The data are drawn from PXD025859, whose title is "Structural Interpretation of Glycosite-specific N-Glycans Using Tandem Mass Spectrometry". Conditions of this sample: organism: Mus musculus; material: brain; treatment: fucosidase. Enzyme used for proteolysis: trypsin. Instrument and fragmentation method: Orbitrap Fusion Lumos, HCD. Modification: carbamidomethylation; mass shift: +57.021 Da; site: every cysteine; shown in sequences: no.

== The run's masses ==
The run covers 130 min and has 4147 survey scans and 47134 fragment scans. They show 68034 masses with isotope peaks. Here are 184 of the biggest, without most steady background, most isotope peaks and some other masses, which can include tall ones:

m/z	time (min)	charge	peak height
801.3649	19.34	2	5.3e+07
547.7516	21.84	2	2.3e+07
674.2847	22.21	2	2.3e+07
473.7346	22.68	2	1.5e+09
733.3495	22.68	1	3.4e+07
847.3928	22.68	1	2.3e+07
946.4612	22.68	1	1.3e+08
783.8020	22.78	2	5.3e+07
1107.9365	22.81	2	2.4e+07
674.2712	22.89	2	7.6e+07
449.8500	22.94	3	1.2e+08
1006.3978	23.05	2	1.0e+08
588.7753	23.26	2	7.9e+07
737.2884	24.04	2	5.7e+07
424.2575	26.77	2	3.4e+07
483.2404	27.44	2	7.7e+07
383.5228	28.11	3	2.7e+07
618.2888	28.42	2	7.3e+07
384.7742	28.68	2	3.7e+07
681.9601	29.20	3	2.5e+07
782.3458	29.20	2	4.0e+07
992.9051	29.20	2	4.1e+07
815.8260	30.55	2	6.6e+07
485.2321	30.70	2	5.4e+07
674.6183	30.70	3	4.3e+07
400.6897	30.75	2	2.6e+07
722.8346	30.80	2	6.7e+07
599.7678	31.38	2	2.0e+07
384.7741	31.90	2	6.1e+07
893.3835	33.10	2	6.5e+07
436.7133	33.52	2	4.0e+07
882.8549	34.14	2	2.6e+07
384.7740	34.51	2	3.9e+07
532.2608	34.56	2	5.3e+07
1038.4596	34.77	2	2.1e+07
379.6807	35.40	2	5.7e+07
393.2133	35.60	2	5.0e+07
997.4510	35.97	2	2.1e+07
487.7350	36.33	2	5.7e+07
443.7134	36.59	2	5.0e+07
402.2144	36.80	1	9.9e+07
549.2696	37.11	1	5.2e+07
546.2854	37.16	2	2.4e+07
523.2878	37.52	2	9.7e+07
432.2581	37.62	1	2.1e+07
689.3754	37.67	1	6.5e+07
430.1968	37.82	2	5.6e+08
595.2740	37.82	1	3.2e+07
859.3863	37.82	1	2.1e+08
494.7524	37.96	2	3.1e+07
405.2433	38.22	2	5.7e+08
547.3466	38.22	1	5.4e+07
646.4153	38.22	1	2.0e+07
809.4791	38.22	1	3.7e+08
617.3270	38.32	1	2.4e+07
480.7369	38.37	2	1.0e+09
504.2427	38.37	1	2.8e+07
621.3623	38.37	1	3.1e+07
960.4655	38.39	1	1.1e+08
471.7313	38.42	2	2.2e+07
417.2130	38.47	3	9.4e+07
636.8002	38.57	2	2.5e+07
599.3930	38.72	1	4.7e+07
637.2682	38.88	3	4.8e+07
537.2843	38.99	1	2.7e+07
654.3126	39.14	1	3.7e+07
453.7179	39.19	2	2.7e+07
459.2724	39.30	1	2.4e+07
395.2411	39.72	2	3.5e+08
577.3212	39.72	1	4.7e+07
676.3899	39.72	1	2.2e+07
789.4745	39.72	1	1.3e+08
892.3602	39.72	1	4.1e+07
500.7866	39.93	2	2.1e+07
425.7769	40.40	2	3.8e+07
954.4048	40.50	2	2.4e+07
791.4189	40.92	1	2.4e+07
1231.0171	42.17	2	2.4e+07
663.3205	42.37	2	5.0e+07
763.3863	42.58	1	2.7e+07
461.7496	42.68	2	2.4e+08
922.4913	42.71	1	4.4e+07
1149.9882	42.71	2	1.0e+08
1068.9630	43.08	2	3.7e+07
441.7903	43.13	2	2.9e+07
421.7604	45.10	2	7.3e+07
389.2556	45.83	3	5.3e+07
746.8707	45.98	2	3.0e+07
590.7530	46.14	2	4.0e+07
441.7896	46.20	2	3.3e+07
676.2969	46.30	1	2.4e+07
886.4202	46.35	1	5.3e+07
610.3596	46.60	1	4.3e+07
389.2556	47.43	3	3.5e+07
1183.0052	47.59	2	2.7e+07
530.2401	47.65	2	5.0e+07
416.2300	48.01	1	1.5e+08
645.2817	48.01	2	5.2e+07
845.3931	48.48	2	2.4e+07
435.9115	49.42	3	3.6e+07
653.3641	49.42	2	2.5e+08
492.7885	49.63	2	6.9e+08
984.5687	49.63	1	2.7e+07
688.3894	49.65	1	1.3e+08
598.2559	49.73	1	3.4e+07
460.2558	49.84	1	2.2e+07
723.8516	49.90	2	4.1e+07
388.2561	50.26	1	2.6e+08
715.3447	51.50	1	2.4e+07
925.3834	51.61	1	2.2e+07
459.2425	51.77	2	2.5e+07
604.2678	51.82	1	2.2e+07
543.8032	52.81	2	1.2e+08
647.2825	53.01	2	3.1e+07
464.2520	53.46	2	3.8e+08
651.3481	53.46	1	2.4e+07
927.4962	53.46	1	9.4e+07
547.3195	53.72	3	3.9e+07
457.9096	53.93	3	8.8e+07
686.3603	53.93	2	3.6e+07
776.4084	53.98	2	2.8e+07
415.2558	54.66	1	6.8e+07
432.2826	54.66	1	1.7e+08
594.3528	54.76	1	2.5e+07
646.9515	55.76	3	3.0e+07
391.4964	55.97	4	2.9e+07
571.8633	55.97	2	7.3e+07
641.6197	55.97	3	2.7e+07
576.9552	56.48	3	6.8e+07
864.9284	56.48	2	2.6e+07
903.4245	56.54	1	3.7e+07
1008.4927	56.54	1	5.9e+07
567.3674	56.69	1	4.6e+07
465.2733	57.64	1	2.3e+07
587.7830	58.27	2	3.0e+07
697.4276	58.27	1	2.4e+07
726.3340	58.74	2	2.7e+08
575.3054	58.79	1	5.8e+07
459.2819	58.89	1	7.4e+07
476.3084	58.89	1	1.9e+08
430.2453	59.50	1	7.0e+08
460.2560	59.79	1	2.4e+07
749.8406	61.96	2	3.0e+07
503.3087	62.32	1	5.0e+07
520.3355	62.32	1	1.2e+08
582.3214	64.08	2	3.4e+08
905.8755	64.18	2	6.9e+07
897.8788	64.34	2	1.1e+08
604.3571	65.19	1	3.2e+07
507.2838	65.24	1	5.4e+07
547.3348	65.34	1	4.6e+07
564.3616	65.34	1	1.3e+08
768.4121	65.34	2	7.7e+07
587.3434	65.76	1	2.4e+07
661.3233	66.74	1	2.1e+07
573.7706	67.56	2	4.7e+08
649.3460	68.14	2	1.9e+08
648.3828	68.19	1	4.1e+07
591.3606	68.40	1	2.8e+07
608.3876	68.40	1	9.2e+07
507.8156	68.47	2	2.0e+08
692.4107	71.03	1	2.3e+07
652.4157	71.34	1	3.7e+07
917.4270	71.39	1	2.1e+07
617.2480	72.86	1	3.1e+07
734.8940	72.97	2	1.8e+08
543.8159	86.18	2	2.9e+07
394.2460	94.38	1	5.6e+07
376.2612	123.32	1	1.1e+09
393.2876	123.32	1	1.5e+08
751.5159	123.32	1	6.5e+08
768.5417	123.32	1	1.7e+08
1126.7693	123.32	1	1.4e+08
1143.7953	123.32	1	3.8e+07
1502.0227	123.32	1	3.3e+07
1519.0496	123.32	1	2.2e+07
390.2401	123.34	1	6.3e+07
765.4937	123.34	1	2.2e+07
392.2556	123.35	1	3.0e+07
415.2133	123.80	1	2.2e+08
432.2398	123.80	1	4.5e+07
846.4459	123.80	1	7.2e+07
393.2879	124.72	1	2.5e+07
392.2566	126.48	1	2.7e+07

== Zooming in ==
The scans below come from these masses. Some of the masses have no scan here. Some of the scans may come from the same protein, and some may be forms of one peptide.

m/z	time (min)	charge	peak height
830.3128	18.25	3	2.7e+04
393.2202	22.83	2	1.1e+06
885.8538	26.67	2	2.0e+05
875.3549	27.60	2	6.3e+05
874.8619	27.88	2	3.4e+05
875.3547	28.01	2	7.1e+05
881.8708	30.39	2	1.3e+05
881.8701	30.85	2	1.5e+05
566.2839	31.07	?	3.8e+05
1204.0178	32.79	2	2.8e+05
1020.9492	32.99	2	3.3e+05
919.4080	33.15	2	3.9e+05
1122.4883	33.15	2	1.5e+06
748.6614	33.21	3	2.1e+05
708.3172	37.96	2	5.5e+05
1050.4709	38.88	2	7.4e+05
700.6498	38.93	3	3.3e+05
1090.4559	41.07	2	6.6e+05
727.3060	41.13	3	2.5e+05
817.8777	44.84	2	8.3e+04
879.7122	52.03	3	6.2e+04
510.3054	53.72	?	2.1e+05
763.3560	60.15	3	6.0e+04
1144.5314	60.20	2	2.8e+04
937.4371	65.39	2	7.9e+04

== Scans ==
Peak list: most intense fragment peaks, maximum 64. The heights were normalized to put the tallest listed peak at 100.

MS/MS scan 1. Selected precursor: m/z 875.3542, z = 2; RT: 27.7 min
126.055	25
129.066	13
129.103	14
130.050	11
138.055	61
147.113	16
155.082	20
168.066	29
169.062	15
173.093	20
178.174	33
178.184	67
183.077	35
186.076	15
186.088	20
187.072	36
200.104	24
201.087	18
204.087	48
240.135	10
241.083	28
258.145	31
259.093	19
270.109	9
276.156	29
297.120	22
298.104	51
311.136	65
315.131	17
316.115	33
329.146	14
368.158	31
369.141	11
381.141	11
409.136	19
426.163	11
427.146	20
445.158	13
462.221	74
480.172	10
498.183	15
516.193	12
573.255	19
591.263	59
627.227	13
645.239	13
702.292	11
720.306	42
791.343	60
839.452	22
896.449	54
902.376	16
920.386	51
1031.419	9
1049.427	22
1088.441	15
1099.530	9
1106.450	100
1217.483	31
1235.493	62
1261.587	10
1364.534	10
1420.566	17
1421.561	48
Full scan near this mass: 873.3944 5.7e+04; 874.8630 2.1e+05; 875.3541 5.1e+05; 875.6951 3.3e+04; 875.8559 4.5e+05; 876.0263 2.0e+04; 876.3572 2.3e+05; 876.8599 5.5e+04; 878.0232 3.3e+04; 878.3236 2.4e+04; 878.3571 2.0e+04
Best match: EAQGQ(deam)EGEEAEEGEEK (99%)
Protein: Neurofilament heavy polypeptide (Nefh, P19246)
Matched peaks:
  1106.450 y10
  462.221 y4
  311.136 b3-H2O
  1235.493 y11
  791.343 y7
  591.263 y5
  298.104 internal GQ(deam)E-H2O
  920.386 y8
  1421.561 y13
  720.306 y6
  187.072 internal GQ(deam)
  183.077 b2-H2O
  316.115 internal GQ(deam)E
  1217.483 y11-H2O
  258.145 y2-H2O
  368.158 b4-H2O
  276.156 y2
  241.083 internal Q(deam)E-H2O
  200.104 internal AQ
  1049.427 y9
  173.093 a2
  186.088 internal QG
  259.093 internal Q(deam)E
  573.255 y5-H2O
  201.087 b2
  315.131 internal QGQ(deam)
  147.113 y1
  902.376 y8-H2O
  498.183 b5-NH3
  1088.441 y10-H2O
  329.146 b3
  129.103 y1-H2O
  445.158 internal Q(deam)EGE
  627.227 b6-NH3
  702.292 y6-H2O
  369.141 b4-NH3
  1364.534 y12
  1031.419 y9-H2O

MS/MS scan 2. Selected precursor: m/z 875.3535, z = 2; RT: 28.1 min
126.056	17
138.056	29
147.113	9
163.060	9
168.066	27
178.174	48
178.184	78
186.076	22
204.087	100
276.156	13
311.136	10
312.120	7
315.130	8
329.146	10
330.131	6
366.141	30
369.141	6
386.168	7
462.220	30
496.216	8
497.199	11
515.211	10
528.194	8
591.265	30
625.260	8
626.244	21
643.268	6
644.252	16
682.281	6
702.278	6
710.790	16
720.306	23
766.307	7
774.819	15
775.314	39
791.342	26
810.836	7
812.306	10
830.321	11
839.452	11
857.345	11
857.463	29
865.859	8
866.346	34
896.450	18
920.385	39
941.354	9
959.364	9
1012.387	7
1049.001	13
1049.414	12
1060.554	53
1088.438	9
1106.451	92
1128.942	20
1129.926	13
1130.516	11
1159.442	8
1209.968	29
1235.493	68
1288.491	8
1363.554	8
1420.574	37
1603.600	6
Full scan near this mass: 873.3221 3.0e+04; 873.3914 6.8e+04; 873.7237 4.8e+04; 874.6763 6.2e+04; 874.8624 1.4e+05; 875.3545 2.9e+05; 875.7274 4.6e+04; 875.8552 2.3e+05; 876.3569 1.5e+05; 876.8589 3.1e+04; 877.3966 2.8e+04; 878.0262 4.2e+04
Same precursor as scan 1 and at about the same time. A modification may sit on another residue here, which would move the fragments between the two sites. Recurring here: that scan's y2, y4, y5, y6, y7, y8, y10 and y11.
Best match: EAQ(deam)GQEGEEAEEGEEK (85%) / other (15%)
Protein: Neurofilament heavy polypeptide (Nefh, P19246)
Matched peaks:
  1106.451 y10
  1235.493 y11
  775.314 y14++
  920.385 y8
  1420.574 y13
  866.346 precursor-H2O++
  462.220 y4
  591.265 y5
  791.342 y7
  720.306 y6
  626.244 b6-H2O
  710.790 y13++
  644.252 b6
  276.156 y2
  830.321 b8
  497.199 b5-H2O
  515.211 b5
  812.306 b8-H2O
  147.113 y1
  1088.438 y10-H2O
  941.354 b9-H2O
  959.364 b9
  1288.491 b12
  315.130 internal Q(deam)GQ
  1363.554 y12
  1159.442 b11
  766.307 y14-H2O++
  312.120 b3-H2O
  1012.387 b10-H2O
  810.836 y15++
  386.168 internal AQ(deam)GQ
  330.131 b3
  1603.600 b15
  682.281 y12++
  369.141 b4-H2O
  702.278 y13-NH3++

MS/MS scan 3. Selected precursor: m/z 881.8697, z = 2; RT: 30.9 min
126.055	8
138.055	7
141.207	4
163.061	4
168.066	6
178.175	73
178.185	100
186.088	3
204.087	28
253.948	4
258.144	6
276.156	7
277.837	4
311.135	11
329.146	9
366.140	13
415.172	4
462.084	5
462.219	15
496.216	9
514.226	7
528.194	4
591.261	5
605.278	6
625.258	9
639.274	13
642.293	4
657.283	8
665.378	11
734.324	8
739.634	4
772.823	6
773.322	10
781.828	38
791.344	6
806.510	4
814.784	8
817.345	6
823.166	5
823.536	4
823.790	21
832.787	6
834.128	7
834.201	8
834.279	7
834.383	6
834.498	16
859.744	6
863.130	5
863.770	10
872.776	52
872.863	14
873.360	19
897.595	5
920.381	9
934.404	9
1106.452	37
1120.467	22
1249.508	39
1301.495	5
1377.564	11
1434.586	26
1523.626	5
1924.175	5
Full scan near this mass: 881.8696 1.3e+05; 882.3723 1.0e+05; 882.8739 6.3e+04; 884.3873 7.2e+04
Relative to scan 1, the neutral mass is about 13.03 Da heavier. Shared peaks include scan 1's b3, y2, y4, y5, y7, y8 and y10. Shifted by that mass: that scan's y12 to 1377.564, y13 to 1434.586.
Best match: EAQGQE(me)GEEAEEGEEK (90%)
Protein: Neurofilament heavy polypeptide (Nefh, P19246)
Matched peaks:
  1249.508 y11
  781.828 y14++
  1106.452 y10
  1434.586 y13
  873.360 precursor-NH3++
  462.219 y4
  872.863 precursor-H2O++
  639.274 b6-H2O
  311.135 b3-H2O
  1377.564 y12
  773.322 y14-H2O++ isotope
  329.146 b3
  496.216 b5-H2O
  625.258 y11++
  920.381 y8
  657.283 b6
  276.156 y2
  514.226 b5
  791.344 y7
  772.823 y14-H2O++
  258.144 y2-H2O
  817.345 y15++
  591.261 y5

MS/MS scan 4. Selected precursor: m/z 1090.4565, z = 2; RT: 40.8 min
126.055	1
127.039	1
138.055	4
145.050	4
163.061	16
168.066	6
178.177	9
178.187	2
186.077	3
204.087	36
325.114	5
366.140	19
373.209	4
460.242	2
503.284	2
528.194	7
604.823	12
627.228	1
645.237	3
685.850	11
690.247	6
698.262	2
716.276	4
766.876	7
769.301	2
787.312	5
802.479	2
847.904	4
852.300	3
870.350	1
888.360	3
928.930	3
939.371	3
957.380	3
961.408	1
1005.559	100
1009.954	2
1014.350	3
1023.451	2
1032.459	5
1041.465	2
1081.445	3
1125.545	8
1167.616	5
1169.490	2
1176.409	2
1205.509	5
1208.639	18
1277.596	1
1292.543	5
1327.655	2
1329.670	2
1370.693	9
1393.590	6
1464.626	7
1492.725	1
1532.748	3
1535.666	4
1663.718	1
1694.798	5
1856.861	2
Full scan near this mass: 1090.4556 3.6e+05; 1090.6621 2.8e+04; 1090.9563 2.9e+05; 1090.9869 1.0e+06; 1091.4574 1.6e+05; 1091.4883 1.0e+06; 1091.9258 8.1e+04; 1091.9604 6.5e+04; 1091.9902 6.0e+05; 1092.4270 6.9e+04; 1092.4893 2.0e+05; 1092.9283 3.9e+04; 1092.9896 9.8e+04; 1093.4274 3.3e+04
Best match: EEEEGAAATS(ph)PPAEEAASPEK (40%) / EEEEGAAATSPPAEEAAS(ph)PEK (20%) / other (40%)
Localization is not certain.
Protein: Neurofilament heavy polypeptide (Nefh, P19246), if the peptide is right
Matched peaks under the best match:
  1125.545 y11
  1464.626 y14
  1393.590 y13
  1292.543 y12
  1694.798 y18-H3PO4
  787.312 b8
  373.209 y3
  716.276 b7
  1535.666 y15
  847.904 y18-H3PO4++
  1081.445 precursor-H2O++
  645.237 b6
  957.380 b10-H3PO4
  888.360 b9
  460.242 y4
  698.262 b7-H2O
  769.301 b8-H2O
  1041.465 precursor-H3PO4++
  627.228 b6-H2O
  961.408 y19++
  1663.718 y17
  870.350 b9-H2O

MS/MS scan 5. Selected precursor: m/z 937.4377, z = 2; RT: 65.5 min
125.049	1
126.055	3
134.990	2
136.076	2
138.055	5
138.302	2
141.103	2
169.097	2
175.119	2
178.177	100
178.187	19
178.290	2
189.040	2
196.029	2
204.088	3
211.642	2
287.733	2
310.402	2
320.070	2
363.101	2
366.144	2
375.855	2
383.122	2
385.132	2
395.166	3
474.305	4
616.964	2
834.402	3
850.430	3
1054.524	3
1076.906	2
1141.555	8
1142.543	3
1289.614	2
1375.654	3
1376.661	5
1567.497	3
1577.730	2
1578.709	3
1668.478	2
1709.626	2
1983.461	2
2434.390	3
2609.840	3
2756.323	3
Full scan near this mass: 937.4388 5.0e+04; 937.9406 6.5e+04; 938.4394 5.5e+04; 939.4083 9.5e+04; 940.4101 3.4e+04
Best match: PAQSDSFSGFSSSDSVLR (90%)
Protein: Raftlin-2 (Rftn2, Q8CHX7)
Matched peaks:
  1141.555 y11
  1376.661 y13 isotope
  474.305 y4
  1375.654 y13
  1054.524 y10
  850.430 y8
  1577.730 y15
  141.103 a2
  175.119 y1
  169.097 b2

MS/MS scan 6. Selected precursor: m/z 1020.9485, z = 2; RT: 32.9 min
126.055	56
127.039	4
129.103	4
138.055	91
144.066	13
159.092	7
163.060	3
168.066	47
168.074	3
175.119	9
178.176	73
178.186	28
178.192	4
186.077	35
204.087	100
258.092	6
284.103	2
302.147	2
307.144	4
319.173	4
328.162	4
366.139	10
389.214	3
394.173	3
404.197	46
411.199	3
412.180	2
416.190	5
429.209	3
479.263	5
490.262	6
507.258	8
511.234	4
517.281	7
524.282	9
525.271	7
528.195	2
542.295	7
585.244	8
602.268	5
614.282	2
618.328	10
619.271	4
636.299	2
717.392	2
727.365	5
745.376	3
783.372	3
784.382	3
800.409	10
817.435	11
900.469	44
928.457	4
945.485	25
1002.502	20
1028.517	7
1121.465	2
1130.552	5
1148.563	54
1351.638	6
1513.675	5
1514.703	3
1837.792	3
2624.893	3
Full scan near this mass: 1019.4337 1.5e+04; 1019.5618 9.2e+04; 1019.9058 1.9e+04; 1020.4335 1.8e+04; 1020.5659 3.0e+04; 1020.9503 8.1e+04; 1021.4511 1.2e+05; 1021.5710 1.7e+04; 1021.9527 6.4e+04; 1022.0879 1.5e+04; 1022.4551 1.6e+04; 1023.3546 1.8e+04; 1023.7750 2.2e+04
Best match: GGN(HexNAc3Hex3)VTLPCK (90%)
Protein: Hyaluronan and proteoglycan link protein 1 (Hapln1, Q9QUP5)
Matched peaks:
  204.087 HexNAc
  138.055 HexNAc fragment
  1148.563 Y1
  168.066 HexNAc-2H2O
  404.197 y3
  186.077 HexNAc-H2O
  945.485 Y0
  144.066 HexNAc fragment
  366.139 HexHexNAc
  618.328 y5
  524.282 b6-H2O
  517.281 y4
  525.271 b6-NH3
  542.295 b6
  1351.638 Y2
  258.092 internal PC
  328.162 b4
  129.103 y1-H2O
  307.144 y2
  429.209 b5
  411.199 b5-H2O
  1837.792 Y5
  528.195 Hex2HexNAc
  412.180 b5-NH3
  717.392 y6

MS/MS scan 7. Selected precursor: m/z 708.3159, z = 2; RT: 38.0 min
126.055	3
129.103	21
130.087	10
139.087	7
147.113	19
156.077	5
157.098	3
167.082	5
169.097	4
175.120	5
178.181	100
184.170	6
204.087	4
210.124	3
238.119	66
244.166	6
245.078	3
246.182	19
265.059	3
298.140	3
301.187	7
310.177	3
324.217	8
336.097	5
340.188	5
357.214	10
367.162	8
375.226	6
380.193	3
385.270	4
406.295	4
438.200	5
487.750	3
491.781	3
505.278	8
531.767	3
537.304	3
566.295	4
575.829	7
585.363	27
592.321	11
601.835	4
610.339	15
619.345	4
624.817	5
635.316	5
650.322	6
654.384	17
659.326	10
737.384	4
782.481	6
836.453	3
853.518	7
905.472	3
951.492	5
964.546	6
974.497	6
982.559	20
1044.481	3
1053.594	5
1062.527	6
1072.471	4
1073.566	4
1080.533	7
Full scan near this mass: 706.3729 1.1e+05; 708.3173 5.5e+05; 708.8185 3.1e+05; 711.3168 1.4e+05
Best match: S(ph)PAEAKS(ph)PIEVK (99%)
Protein: Neurofilament heavy polypeptide (Nefh, P19246)
Matched peaks:
  238.119 b3-H3PO4
  585.363 y5
  129.103 y1-H2O
  982.559 y9-H3PO4
  246.182 y2
  147.113 y1
  654.384 y6-H3PO4
  130.087 y1-NH3
  659.326 precursor-H3PO4++
  357.214 y3-H2O
  367.162 b4-H3PO4
  575.829 y11-H3PO4++
  853.518 y8-H3PO4
  1080.533 y9
  375.226 y3
  1062.527 y9-H2O
  782.481 y7-H3PO4
  336.097 b3
  624.817 y11++
  1053.594 y10-H3PO4
  438.200 b5-H3PO4
  167.082 b2-H3PO4
  951.492 y8
  340.188 internal PIE
  566.295 b6-H3PO4
  1072.471 b10-H3PO4
  169.097 internal PA
  531.767 y9-H2O++
  265.059 b2
  491.781 y9-H3PO4++
  298.140 internal PAE

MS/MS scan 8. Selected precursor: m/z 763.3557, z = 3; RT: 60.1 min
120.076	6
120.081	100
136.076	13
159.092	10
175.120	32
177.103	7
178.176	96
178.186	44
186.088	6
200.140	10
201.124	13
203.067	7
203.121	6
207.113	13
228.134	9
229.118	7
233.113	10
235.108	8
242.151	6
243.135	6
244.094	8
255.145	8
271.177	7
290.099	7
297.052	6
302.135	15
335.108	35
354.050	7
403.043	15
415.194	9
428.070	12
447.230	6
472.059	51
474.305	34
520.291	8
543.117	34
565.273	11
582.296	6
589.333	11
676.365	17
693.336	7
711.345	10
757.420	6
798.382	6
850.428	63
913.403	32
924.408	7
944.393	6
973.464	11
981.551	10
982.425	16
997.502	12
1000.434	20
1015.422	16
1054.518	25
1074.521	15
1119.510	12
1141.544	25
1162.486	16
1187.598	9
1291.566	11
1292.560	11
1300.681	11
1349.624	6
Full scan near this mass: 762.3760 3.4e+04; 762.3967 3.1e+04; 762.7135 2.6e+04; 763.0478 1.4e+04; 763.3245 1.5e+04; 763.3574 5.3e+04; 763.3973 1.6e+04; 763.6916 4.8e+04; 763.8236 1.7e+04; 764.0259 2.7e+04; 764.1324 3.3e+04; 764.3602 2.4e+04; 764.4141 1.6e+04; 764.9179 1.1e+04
Relative to scan 5, the neutral mass is about 414.18 Da heavier. The peaks in common include scan 5's y1, y4, y8, y10 and y11.
Best match: EERPAQSDSFSGFSSSDSVLR (99%)
Protein: Raftlin-2 (Rftn2, Q8CHX7)
Matched peaks:
  120.081 immonium F
  850.428 y8
  474.305 y4
  913.403 b8
  175.120 y1
  1141.544 y11
  1054.518 y10
  1000.434 b9
  676.365 y6
  982.425 b9-H2O
  302.135 internal DSV
  207.113 internal SF-CO
  997.502 y9
  565.273 b5-H2O
  1292.560 b12 isotope
  1291.566 b12
  589.333 y5
  711.345 b6
  415.194 b3
  235.108 internal SF
  271.177 y2-NH3
  203.067 internal SD
  693.336 b6-H2O
  290.099 internal SDS
  798.382 b7

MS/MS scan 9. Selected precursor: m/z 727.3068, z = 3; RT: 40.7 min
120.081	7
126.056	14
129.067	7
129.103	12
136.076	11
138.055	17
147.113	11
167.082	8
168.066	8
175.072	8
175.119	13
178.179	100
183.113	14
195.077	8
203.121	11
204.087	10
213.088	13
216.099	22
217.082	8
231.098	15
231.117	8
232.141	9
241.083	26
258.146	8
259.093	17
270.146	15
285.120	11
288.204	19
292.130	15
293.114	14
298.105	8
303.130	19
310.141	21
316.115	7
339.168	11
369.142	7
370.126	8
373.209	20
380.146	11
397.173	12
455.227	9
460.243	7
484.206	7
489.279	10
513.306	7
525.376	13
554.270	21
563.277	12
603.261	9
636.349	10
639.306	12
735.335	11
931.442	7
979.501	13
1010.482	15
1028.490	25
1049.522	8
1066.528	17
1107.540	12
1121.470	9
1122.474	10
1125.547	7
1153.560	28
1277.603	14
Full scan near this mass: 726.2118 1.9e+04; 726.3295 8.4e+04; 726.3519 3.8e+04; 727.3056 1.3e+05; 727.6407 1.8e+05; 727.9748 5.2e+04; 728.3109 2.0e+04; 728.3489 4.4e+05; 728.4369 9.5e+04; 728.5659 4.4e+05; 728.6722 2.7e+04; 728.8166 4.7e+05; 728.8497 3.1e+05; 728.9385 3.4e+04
Best match: EEEEGAAATS(ph)PPAEEAASPEK (75%) / EEEEGAAAT(ph)SPPAEEAASPEK (15%)
Localization is not certain.
Protein: Neurofilament heavy polypeptide (Nefh, P19246)
Matched peaks under the best match:
  241.083 b2-H2O
  1028.490 y10
  554.270 y11-H2O++
  373.209 y3
  259.093 b2
  231.098 a2
  1010.482 y10-H2O
  129.103 y1-H2O
  1107.540 y11-H2O
  563.277 y11++
  147.113 y1
  298.105 internal EEG-H2O
  258.146 y2-H2O
  370.126 b3-H2O
  460.243 y4
  316.115 internal EEG
  931.442 y9
  1125.547 y11

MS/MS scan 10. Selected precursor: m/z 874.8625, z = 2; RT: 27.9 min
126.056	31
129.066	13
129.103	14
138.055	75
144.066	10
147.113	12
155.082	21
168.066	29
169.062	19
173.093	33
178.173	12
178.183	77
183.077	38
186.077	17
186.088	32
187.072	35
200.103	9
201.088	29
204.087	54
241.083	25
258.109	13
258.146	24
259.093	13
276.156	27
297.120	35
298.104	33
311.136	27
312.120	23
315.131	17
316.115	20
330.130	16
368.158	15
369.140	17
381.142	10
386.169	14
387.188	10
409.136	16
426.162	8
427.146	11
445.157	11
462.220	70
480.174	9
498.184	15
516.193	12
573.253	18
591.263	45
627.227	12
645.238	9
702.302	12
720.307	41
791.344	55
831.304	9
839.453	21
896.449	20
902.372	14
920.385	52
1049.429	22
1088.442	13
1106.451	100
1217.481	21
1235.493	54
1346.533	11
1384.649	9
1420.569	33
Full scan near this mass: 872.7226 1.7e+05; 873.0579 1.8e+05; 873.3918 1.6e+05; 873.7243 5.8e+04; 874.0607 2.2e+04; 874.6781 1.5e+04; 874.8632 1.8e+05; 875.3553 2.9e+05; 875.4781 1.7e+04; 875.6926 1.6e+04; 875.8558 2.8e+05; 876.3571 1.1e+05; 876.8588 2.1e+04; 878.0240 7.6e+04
Relative to scan 2, the neutral mass is about 0.98 Da lighter. Shared peaks include that scan's y4, y5, y6, y7, y8, y10, y11 and y13.
Best match: EAQGQEGEEAEEGEEK (99%)
Protein: Neurofilament heavy polypeptide (Nefh, P19246)
Matched peaks:
  1106.451 y10
  462.220 y4
  791.344 y7
  1235.493 y11
  920.385 y8
  591.263 y5
  720.307 y6
  183.077 b2-H2O
  187.072 internal EG
  297.120 internal GQE-H2O
  298.104 internal EGE-H2O
  1420.569 y13
  173.093 a2
  186.088 internal QG
  201.088 b2
  311.136 b3-H2O
  276.156 y2
  241.083 internal EE-H2O
  258.146 y2-H2O
  312.120 b3-NH3
  1049.429 y9
  1217.481 y11-H2O
  316.115 internal EGE
  169.062 internal EG-H2O
  573.253 y5-H2O
  315.131 internal GQE
  369.140 b4-NH3
  330.130 internal EEA
  368.158 b4-H2O
  902.372 y8-H2O
  386.169 b4
  129.103 y1-H2O
  258.109 internal QE
  259.093 internal EE
  1088.442 y10-H2O
  147.113 y1
  702.302 y6-H2O
  1346.533 y12-NH3
  445.157 internal EGEE
  387.188 y3-H2O
  200.103 internal AQ

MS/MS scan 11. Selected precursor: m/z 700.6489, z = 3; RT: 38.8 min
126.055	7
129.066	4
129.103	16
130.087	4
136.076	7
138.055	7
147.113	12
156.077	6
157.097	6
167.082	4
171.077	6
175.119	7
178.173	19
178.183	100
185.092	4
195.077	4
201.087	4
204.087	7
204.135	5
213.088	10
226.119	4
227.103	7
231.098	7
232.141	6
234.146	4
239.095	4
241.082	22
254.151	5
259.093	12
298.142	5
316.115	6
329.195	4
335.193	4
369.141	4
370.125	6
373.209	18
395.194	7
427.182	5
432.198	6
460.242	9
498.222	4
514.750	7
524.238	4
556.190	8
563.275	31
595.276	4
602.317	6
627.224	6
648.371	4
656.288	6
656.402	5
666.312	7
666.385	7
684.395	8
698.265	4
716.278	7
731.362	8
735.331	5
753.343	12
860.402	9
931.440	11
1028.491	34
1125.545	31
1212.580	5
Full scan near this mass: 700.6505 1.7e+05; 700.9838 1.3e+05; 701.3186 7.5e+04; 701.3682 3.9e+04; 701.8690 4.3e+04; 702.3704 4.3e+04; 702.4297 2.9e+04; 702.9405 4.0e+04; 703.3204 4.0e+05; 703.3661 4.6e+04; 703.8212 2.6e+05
Best match: EEEEGAAATSPPAEEAASPEK (99%)
Protein: Neurofilament heavy polypeptide (Nefh, P19246)
Matched peaks:
  1028.491 y10
  1125.545 y11
  563.275 y11++
  241.082 b2-H2O
  373.209 y3
  129.103 y1-H2O
  259.093 b2
  147.113 y1
  931.440 y9
  860.402 y8
  460.242 y4
  556.190 b5-H2O
  731.362 y7
  227.103 internal PE
  514.750 y10++
  231.098 a2
  716.278 b7
  395.194 internal PPAE
  370.125 b3-H2O
  157.097 internal SP-CO
  316.115 internal EEG
  627.224 b6-H2O
  602.317 y6
  1212.580 y12
  298.142 internal PAE
  427.182 internal PAEE
  129.066 internal GA
  201.087 internal AE
  698.265 b7-H2O
  498.222 internal PAEEA
  595.276 internal PPAEEA
  167.082 internal SP-H2O
  130.087 y1-NH3
  524.238 internal PPAEE
  185.092 internal SP

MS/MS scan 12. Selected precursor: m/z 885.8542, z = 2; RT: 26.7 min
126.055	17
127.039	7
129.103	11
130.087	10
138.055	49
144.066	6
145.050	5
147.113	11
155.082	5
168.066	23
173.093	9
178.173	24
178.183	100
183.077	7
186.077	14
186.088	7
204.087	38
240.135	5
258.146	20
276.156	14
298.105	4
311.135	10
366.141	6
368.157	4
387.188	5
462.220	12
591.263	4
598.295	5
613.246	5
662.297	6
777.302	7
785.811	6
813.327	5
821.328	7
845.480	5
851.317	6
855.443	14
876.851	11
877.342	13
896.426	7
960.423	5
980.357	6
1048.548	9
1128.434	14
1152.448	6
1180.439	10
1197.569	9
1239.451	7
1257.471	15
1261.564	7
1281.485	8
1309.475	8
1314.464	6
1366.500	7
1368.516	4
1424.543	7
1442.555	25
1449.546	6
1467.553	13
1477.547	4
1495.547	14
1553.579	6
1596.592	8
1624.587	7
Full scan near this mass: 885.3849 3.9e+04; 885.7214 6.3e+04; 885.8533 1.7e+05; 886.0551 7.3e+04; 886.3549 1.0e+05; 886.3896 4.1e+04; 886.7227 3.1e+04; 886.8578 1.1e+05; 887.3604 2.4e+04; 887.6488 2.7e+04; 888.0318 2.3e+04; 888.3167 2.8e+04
Compared with scan 10, this peptide measures about 21.98 Da heavier. Recurring here: that scan's y1, y2, y4 and y5. Shifted by that mass: scan 10's y7 to 813.327, y10 to 1128.434, y11 to 1257.471, y13 to 1442.555.
Best match: EAQGQEGEEAEEGEEK with a sodium ion in place of a proton (+21.982 Da); the site is not settled (90%)
Protein: Neurofilament heavy polypeptide (Nefh, P19246)
Matched peaks:
  1442.555 y13
  258.146 y2-H2O
  1257.471 y11
  1495.547 b14
  276.156 y2
  1128.434 y10
  877.342 precursor-NH3++
  1467.553 a14
  462.220 y4
  147.113 y1
  876.851 precursor-H2O++
  129.103 y1-H2O
  130.087 y1-NH3
  1180.439 b11
  311.135 b3-H2O
  173.093 a2
  1281.485 a12
  1309.475 b12
  1596.592 a15
  1624.587 b15
  1366.500 b13
  821.328 y15++
  777.302 y14-NH3++
  1424.543 y13-H2O
  183.077 b2-H2O
  785.811 y14++
  1152.448 a11
  1553.579 y14-NH3
  387.188 y3-H2O
  813.327 y7
  1368.516 y12-NH3
  591.263 y5
  368.157 b4-H2O
  1477.547 b14-H2O

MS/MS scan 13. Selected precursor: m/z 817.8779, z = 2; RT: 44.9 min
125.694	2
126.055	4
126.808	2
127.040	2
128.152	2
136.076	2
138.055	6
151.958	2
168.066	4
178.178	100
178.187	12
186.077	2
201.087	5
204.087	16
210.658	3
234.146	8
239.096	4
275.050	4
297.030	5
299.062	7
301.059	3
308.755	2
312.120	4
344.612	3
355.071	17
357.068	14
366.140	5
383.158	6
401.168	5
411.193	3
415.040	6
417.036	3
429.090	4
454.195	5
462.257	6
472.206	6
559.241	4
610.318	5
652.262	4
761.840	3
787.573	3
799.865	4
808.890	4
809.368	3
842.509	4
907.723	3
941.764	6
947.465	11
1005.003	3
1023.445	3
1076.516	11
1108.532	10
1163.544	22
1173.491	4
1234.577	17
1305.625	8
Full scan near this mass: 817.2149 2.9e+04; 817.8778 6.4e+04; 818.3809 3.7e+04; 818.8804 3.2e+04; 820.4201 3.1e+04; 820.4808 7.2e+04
Best match: EAEAASENEEIDISK (99%)
Protein: FRY like transcription coactivator (Fryl, F8VQ05)
Matched peaks:
  1163.544 y10
  1234.577 y11
  1076.516 y9
  947.465 y8
  234.146 y2
  1305.625 y12
  462.257 y4
  472.206 b5
  383.158 b4-H2O
  454.195 b5-H2O
  401.168 b4
  201.087 b2
  312.120 b3-H2O
  559.241 b6
  1173.491 b11
  809.368 precursor-NH3++

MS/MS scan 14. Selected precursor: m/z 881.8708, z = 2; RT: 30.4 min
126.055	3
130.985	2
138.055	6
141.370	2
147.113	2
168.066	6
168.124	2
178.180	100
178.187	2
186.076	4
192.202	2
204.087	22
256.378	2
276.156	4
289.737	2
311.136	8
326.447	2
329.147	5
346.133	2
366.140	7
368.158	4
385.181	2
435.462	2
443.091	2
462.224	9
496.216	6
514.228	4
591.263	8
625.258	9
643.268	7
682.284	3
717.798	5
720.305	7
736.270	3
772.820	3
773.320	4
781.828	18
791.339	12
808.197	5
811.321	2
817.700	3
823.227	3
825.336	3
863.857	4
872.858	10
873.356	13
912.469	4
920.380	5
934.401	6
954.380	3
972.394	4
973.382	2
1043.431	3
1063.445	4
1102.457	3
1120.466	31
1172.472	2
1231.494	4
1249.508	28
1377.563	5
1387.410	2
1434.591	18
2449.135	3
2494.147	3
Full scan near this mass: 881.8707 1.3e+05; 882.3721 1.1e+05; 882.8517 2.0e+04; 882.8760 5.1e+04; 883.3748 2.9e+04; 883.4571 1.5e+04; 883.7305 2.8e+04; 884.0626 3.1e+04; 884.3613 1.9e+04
Same precursor as scan 3. A modification may sit on another residue here, which would move the fragments between the two sites. Shared peaks include that scan's y4, y5, y7, y11, y11++, y12, y13 and y14++.
Best match: EAQGQEGEE(me)AEEGEEK (65%) / EAQGQEGE(me)EAEEGEEK (25%)
Localization is not certain.
Protein: Neurofilament heavy polypeptide (Nefh, P19246)
Matched peaks under the best match:
  1120.466 y10
  1249.508 y11
  1434.591 y13
  781.828 y14++
  873.356 precursor-NH3++
  791.339 y7
  872.858 precursor-H2O++
  625.258 y11++
  462.224 y4
  311.136 b3-H2O
  591.263 y5
  720.305 y6
  643.268 b6
  496.216 b5-H2O
  934.401 y8
  329.147 b3
  1377.563 y12
  717.798 y13++
  514.228 b5
  368.158 b4-H2O
  972.394 b9
  773.320 y14-H2O++ isotope
  1063.445 y9
  1231.494 y11-H2O
  276.156 y2
  772.820 y14-H2O++
  1043.431 b10
  1102.457 y10-H2O
  682.284 b7-H2O
  954.380 b9-H2O
  811.321 b8-H2O
  1172.472 b11
  385.181 internal AQGQ
  147.113 y1

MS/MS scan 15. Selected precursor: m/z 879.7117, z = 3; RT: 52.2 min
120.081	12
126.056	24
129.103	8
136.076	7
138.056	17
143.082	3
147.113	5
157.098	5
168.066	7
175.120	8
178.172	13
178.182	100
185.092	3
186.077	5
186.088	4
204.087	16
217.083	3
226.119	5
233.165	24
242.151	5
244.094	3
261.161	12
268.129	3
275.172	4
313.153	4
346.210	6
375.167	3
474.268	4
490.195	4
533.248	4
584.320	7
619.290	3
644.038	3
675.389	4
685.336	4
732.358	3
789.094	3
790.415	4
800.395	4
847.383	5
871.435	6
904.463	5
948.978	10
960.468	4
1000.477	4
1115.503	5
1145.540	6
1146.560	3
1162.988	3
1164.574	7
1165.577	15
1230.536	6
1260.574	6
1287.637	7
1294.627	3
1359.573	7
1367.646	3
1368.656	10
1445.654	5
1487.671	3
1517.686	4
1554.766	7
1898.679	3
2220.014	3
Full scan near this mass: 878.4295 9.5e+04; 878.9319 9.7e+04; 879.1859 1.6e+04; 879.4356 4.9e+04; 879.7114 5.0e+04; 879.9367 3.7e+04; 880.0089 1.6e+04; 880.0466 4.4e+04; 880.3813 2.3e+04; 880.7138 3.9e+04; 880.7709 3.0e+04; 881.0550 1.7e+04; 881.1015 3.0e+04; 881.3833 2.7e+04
Best match: SPQGSSESTSSDKEDDEATDYVFR (90%)
Protein: Small G protein signaling modulator 1 (Sgsm1, Q8BPQ7)
Matched peaks:
  120.081 immonium F
  175.120 y1
  1359.573 y11
  136.076 immonium Y
  584.320 y4
  871.435 y7
  1230.536 y10
  157.098 a2
  1115.503 y9
  1000.477 y8
  800.395 y6
  313.153 b3
  185.092 b2
  1487.671 y12
  1162.988 y21++

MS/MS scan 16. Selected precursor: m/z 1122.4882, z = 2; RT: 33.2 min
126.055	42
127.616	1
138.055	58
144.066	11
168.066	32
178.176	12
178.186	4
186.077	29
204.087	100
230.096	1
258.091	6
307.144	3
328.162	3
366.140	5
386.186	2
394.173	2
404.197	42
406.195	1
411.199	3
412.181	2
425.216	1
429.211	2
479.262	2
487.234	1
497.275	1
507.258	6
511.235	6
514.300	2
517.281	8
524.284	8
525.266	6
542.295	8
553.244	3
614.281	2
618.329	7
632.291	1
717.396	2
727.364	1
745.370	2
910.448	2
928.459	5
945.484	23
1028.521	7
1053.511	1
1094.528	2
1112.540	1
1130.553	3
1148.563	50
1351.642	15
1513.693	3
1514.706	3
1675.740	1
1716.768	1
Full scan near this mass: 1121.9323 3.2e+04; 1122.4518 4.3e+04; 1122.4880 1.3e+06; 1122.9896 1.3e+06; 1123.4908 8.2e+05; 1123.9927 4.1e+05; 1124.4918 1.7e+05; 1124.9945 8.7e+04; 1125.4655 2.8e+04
Best match: GGN(HexNAc4Hex3)VTLPCK (90%)
Protein: Hyaluronan and proteoglycan link protein 1 (Hapln1, Q9QUP5)
Matched peaks:
  204.087 HexNAc
  138.055 HexNAc fragment
  1148.563 Y1
  404.197 y3
  168.066 HexNAc-2H2O
  186.077 HexNAc-H2O
  945.484 Y0
  1351.642 Y2
  144.066 HexNAc fragment
  524.284 b6-H2O
  542.295 b6
  517.281 y4
  618.329 y5
  525.266 b6-NH3
  258.091 internal PC
  366.140 HexHexNAc
  307.144 y2
  411.199 b5-H2O
  328.162 b4
  1514.706 Y3 isotope
  1513.693 Y3
  386.186 y3-H2O
  412.181 b5-NH3
  717.396 y6
  429.211 b5
  514.300 a6
  230.096 internal PC-CO
  1675.740 Y4

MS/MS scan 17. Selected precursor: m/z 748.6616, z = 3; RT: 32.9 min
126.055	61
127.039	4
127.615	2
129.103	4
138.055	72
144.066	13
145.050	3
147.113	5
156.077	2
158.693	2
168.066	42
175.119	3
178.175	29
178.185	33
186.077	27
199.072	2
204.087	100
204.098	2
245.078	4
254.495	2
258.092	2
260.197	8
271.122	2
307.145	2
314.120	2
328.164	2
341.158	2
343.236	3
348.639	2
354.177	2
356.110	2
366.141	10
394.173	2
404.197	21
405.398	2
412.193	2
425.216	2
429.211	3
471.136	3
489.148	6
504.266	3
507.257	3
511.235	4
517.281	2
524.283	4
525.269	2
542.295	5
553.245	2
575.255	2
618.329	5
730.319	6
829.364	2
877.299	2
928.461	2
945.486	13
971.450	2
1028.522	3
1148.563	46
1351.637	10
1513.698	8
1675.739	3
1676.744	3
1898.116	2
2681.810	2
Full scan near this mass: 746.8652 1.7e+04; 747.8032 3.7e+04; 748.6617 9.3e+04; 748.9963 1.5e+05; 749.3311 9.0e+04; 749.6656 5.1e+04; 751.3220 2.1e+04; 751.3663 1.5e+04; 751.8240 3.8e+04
Best match: GGN(HexNAc4Hex3)VTLPCK (90%)
Protein: Hyaluronan and proteoglycan link protein 1 (Hapln1, Q9QUP5)
Matched peaks:
  204.087 HexNAc
  138.055 HexNAc fragment
  1148.563 Y1
  168.066 HexNAc-2H2O
  186.077 HexNAc-H2O
  404.197 y3
  945.486 Y0
  144.066 HexNAc fragment
  366.141 HexHexNAc
  1351.637 Y2
  1513.698 Y3
  147.113 y1
  618.329 y5
  542.295 b6
  129.103 y1-H2O
  524.283 b6-H2O
  1676.744 Y4 isotope
  429.211 b5
  1675.739 Y4
  517.281 y4
  525.269 b6-NH3
  307.145 y2
  258.092 internal PC
  328.164 b4

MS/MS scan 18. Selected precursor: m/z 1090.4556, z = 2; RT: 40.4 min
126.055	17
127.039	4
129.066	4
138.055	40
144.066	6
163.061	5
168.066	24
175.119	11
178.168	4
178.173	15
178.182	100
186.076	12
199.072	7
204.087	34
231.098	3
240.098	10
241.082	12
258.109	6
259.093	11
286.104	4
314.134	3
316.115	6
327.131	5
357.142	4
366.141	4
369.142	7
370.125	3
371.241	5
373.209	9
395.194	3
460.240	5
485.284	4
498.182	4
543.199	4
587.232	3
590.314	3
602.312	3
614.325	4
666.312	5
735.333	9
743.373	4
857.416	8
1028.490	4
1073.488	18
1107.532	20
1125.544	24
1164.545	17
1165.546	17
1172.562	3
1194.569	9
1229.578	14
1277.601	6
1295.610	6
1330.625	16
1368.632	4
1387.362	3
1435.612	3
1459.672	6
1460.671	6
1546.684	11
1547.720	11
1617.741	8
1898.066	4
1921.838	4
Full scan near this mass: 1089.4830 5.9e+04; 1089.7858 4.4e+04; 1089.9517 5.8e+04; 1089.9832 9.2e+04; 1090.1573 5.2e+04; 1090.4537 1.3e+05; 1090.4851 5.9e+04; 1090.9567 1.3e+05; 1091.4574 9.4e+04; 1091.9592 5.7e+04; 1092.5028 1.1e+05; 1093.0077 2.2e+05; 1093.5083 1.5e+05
Relative to scan 11, this peptide measures about 79.97 Da heavier. Shared peaks include scan 11's b2, y3, y4, y6, y10 and y11.
Best match: EEEEGAAATS(ph)PPAEEAASPEK (85%) / other (15%)
Protein: Neurofilament heavy polypeptide (Nefh, P19246)
Matched peaks:
  1125.544 y11
  1107.532 y11-H2O
  241.082 b2-H2O
  259.093 b2
  373.209 y3
  1194.569 y12-H3PO4
  1295.610 y13-H3PO4
  460.240 y4
  1028.490 y10
  370.125 b3-H2O
  231.098 a2
  602.312 y6

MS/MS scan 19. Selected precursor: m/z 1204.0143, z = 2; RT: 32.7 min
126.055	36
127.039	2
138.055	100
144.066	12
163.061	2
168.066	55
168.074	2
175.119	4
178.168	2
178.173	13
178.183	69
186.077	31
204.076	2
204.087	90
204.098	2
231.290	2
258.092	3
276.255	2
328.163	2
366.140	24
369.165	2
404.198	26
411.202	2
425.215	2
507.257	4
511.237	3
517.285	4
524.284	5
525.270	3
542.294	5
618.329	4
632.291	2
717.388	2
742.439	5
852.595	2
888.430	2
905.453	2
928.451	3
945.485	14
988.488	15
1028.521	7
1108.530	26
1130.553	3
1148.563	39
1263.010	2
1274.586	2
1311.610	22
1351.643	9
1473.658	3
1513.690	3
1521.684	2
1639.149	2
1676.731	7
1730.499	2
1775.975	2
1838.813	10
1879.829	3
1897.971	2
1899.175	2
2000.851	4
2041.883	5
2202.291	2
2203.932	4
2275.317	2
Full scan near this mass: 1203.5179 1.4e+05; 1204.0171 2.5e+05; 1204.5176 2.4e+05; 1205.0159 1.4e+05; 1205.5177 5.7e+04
Best match: GGN(HexNAc4Hex4)VTLPCK picked at isotope +1 (90%)
Protein: Hyaluronan and proteoglycan link protein 1 (Hapln1, Q9QUP5)
Matched peaks:
  138.055 HexNAc fragment
  204.087 HexNAc
  168.066 HexNAc-2H2O
  1148.563 Y1
  186.077 HexNAc-H2O
  404.198 y3
  366.140 HexHexNAc
  945.485 Y0
  144.066 HexNAc fragment
  1351.643 Y2
  524.284 b6-H2O
  542.294 b6
  618.329 y5
  517.285 y4
  258.092 internal PC
  525.270 b6-NH3
  1513.690 Y3
  328.163 b4
  411.202 b5-H2O

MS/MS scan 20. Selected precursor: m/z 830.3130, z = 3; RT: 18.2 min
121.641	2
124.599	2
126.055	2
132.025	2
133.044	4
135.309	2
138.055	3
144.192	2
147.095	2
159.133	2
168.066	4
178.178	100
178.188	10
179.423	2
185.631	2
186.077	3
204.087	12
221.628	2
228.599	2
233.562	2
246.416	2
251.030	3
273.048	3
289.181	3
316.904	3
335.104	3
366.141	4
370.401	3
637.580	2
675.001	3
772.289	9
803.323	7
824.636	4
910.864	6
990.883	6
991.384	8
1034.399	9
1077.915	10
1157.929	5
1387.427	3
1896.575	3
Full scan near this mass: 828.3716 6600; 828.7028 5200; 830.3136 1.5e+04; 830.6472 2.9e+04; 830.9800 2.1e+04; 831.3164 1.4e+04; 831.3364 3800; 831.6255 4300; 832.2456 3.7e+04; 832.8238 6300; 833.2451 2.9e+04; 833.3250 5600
Best match: SSCSSCSQSGSADGGSTNGCNHER (90%)
Protein: Small G protein signaling modulator 1 (Sgsm1, Q8BPQ7)
Matched peaks:
  1077.915 y21++
  772.289 y22+++
  1034.399 y20++
  991.384 y19++ isotope
  803.323 y16++
  910.864 y18++
  990.883 y19++
  1157.929 y22++
  824.636 precursor-NH3+++
  133.044 immonium C(cam)
  335.104 b3

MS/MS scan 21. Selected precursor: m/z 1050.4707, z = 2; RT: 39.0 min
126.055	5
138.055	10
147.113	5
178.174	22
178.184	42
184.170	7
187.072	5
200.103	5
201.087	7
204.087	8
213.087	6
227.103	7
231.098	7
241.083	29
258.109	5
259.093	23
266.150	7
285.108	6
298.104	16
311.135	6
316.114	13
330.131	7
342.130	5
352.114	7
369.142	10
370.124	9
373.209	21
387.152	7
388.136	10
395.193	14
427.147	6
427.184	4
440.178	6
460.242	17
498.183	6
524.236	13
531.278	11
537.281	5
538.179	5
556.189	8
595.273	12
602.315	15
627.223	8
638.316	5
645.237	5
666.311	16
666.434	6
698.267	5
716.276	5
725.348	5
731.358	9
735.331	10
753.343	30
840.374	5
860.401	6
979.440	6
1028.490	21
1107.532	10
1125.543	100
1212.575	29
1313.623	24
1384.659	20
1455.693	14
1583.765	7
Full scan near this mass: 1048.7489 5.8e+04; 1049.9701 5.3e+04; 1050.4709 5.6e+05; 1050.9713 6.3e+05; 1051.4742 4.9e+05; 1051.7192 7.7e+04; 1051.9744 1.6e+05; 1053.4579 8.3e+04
Same neutral mass as scan 11, at another charge and at about the same time. The peaks in common include that scan's y3, y4, y6, y7, y8, y10, y11 and y12.
Best match: EEEEGAAATSPPAEEAASPEK (99%)
Protein: Neurofilament heavy polypeptide (Nefh, P19246)
Matched peaks:
  1125.543 y11
  1212.575 y12
  241.083 b2-H2O
  1313.623 y13
  259.093 b2
  373.209 y3
  1028.490 y10
  1384.659 y14
  460.242 y4
  298.104 internal EEG-H2O
  602.315 y6
  395.193 internal PPAE
  1455.693 y15
  524.236 internal PPAEE
  316.114 internal EEG
  595.273 internal PPAEEA
  531.278 y5
  388.136 b3
  1107.532 y11-H2O
  370.124 b3-H2O
  731.358 y7
  556.189 b5-H2O
  627.223 b6-H2O
  227.103 internal PE
  231.098 a2
  330.131 internal AEE
  266.150 internal PPA
  201.087 internal AE
  387.152 internal EEGA
  1583.765 y17
  860.401 y8
  187.072 internal EG
  716.276 b7
  147.113 y1
  258.109 internal EGA
  200.103 internal GAA
  645.237 b6
  698.267 b7-H2O
  427.184 internal PAEE

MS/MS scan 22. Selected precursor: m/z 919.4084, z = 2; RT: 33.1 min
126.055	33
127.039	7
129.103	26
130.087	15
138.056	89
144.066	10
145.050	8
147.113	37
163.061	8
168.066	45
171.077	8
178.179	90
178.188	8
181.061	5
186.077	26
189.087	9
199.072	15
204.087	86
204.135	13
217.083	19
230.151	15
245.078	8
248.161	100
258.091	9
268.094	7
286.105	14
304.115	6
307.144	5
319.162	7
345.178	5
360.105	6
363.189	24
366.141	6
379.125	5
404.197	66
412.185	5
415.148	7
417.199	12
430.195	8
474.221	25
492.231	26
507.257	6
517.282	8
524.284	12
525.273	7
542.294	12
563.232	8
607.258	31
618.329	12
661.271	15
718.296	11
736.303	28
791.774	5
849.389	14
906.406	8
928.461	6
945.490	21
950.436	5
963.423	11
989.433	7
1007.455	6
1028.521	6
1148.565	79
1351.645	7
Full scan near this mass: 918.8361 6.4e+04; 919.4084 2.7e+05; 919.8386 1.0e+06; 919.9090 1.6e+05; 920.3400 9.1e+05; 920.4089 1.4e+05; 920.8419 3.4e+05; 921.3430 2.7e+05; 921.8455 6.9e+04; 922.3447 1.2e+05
Best match: GGN(HexNAc2Hex3)VTLPCK (90%)
Protein: Hyaluronan and proteoglycan link protein 1 (Hapln1, Q9QUP5)
Matched peaks:
  138.056 HexNAc fragment
  204.087 HexNAc
  1148.565 Y1
  404.197 y3
  168.066 HexNAc-2H2O
  147.113 y1
  186.077 HexNAc-H2O
  129.103 y1-H2O
  945.490 Y0
  130.087 y1-NH3
  542.294 b6
  524.284 b6-H2O
  618.329 y5
  144.066 HexNAc fragment
  258.091 internal PC
  517.282 y4
  525.273 b6-NH3
  1351.645 Y2
  366.141 HexHexNAc
  307.144 y2
  412.185 b5-NH3

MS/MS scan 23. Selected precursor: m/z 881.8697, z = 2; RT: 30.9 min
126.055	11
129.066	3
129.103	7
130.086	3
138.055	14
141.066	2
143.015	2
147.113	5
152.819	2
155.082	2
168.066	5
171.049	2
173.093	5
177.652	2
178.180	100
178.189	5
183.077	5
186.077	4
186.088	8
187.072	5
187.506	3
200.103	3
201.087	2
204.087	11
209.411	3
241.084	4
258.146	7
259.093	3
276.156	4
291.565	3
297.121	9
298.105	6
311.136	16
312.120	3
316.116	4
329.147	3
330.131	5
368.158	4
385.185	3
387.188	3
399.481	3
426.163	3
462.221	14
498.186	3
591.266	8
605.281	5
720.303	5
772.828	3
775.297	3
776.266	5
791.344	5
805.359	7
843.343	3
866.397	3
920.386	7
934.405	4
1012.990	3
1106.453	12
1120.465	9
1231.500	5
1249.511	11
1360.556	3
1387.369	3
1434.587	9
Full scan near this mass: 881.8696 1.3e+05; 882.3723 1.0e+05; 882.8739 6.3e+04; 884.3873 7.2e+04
Same precursor as scan 3 and at about the same time. Recurring here: scan 3's y2, y4, y5, y7, y8, y10, y11 and y13.
Best match: EAQGQE(me)GEEAEEGEEK (65%) / EAQGQEGE(me)EAEEGEEK (15%) / EAQGQEGEE(me)AEEGEEK (5%)
Localization is not certain.
Protein: Neurofilament heavy polypeptide (Nefh, P19246)
Matched peaks under the best match:
  311.136 b3-H2O
  462.221 y4
  1106.453 y10
  1249.511 y11
  1434.587 y13
  591.266 y5
  129.103 y1-H2O
  258.146 y2-H2O
  920.386 y8
  298.105 internal GEE-H2O
  147.113 y1
  173.093 a2
  720.303 y6
  330.131 internal E(me)GE
  791.344 y7
  183.077 b2-H2O
  1231.500 y11-H2O
  368.158 b4-H2O
  316.116 internal GEE
  276.156 y2
  329.147 b3
  772.828 y14-H2O++
  312.120 b3-NH3
  387.188 y3-H2O
  130.086 y1-NH3
  385.185 internal AQGQ
  843.343 b8
  201.087 b2

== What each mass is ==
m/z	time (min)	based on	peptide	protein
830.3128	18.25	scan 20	SSCSSCSQSGSADGGSTNGCNHER	Sgsm1
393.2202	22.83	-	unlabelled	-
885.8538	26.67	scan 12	EAQGQEGEEAEEGEEK and a sodium ion in place of a proton (+21.982 Da), position not fixed by the fragments	Nefh
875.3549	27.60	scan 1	EAQGQ(deam)EGEEAEEGEEK	Nefh
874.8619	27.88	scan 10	EAQGQEGEEAEEGEEK	Nefh
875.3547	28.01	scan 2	EAQ(deam)GQEGEEAEEGEEK	Nefh
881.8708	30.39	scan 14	EAQGQEGEE(me)AEEGEEK (site uncertain)	Nefh
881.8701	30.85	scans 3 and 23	EAQGQE(me)GEEAEEGEEK	Nefh
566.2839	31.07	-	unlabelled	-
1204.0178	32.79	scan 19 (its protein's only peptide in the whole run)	GGN(HexNAc4Hex4)VTLPCK picked at isotope +1	Hapln1 (rests on one peptide)
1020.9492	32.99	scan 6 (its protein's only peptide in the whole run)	GGN(HexNAc3Hex3)VTLPCK	Hapln1 (rests on one peptide)
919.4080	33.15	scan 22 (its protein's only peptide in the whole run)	GGN(HexNAc2Hex3)VTLPCK	Hapln1 (rests on one peptide)
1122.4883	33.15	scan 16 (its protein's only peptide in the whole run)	GGN(HexNAc4Hex3)VTLPCK	Hapln1 (rests on one peptide)
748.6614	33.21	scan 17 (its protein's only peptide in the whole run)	GGN(HexNAc4Hex3)VTLPCK	Hapln1 (rests on one peptide)
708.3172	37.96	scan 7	S(ph)PAEAKS(ph)PIEVK	Nefh
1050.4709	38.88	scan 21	EEEEGAAATSPPAEEAASPEK	Nefh
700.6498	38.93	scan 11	EEEEGAAATSPPAEEAASPEK	Nefh
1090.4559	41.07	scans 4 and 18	EEEEGAAATS(ph)PPAEEAASPEK	Nefh
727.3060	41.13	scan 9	EEEEGAAATS(ph)PPAEEAASPEK (site uncertain)	Nefh
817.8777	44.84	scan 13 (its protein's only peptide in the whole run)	EAEAASENEEIDISK	Fryl (rests on one peptide)
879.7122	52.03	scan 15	SPQGSSESTSSDKEDDEATDYVFR	Sgsm1
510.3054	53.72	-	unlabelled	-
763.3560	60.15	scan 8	EERPAQSDSFSGFSSSDSVLR	Rftn2
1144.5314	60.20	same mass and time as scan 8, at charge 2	EERPAQSDSFSGFSSSDSVLR	Rftn2
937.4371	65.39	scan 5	PAQSDSFSGFSSSDSVLR	Rftn2

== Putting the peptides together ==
- Scans 1, 2, 3, 7, 9, 10, 11, 12, 14, 18, 21 and 23: 3 peptides of Neurofilament heavy polypeptide (Nefh, P19246). These scans cover residues 475-511 and 757-768 of its 1090 residues. Scan 4 may belong here too.
- Scans 5 and 8: 2 peptides of Raftlin-2 (Rftn2, Q8CHX7). These scans cover residues 461-481 of its 500 residues.
- Scans 15 and 20: 2 peptides of Small G protein signaling modulator 1 (Sgsm1, Q8BPQ7). These scans cover residues 397-420 and 454-477 of its 1093 residues.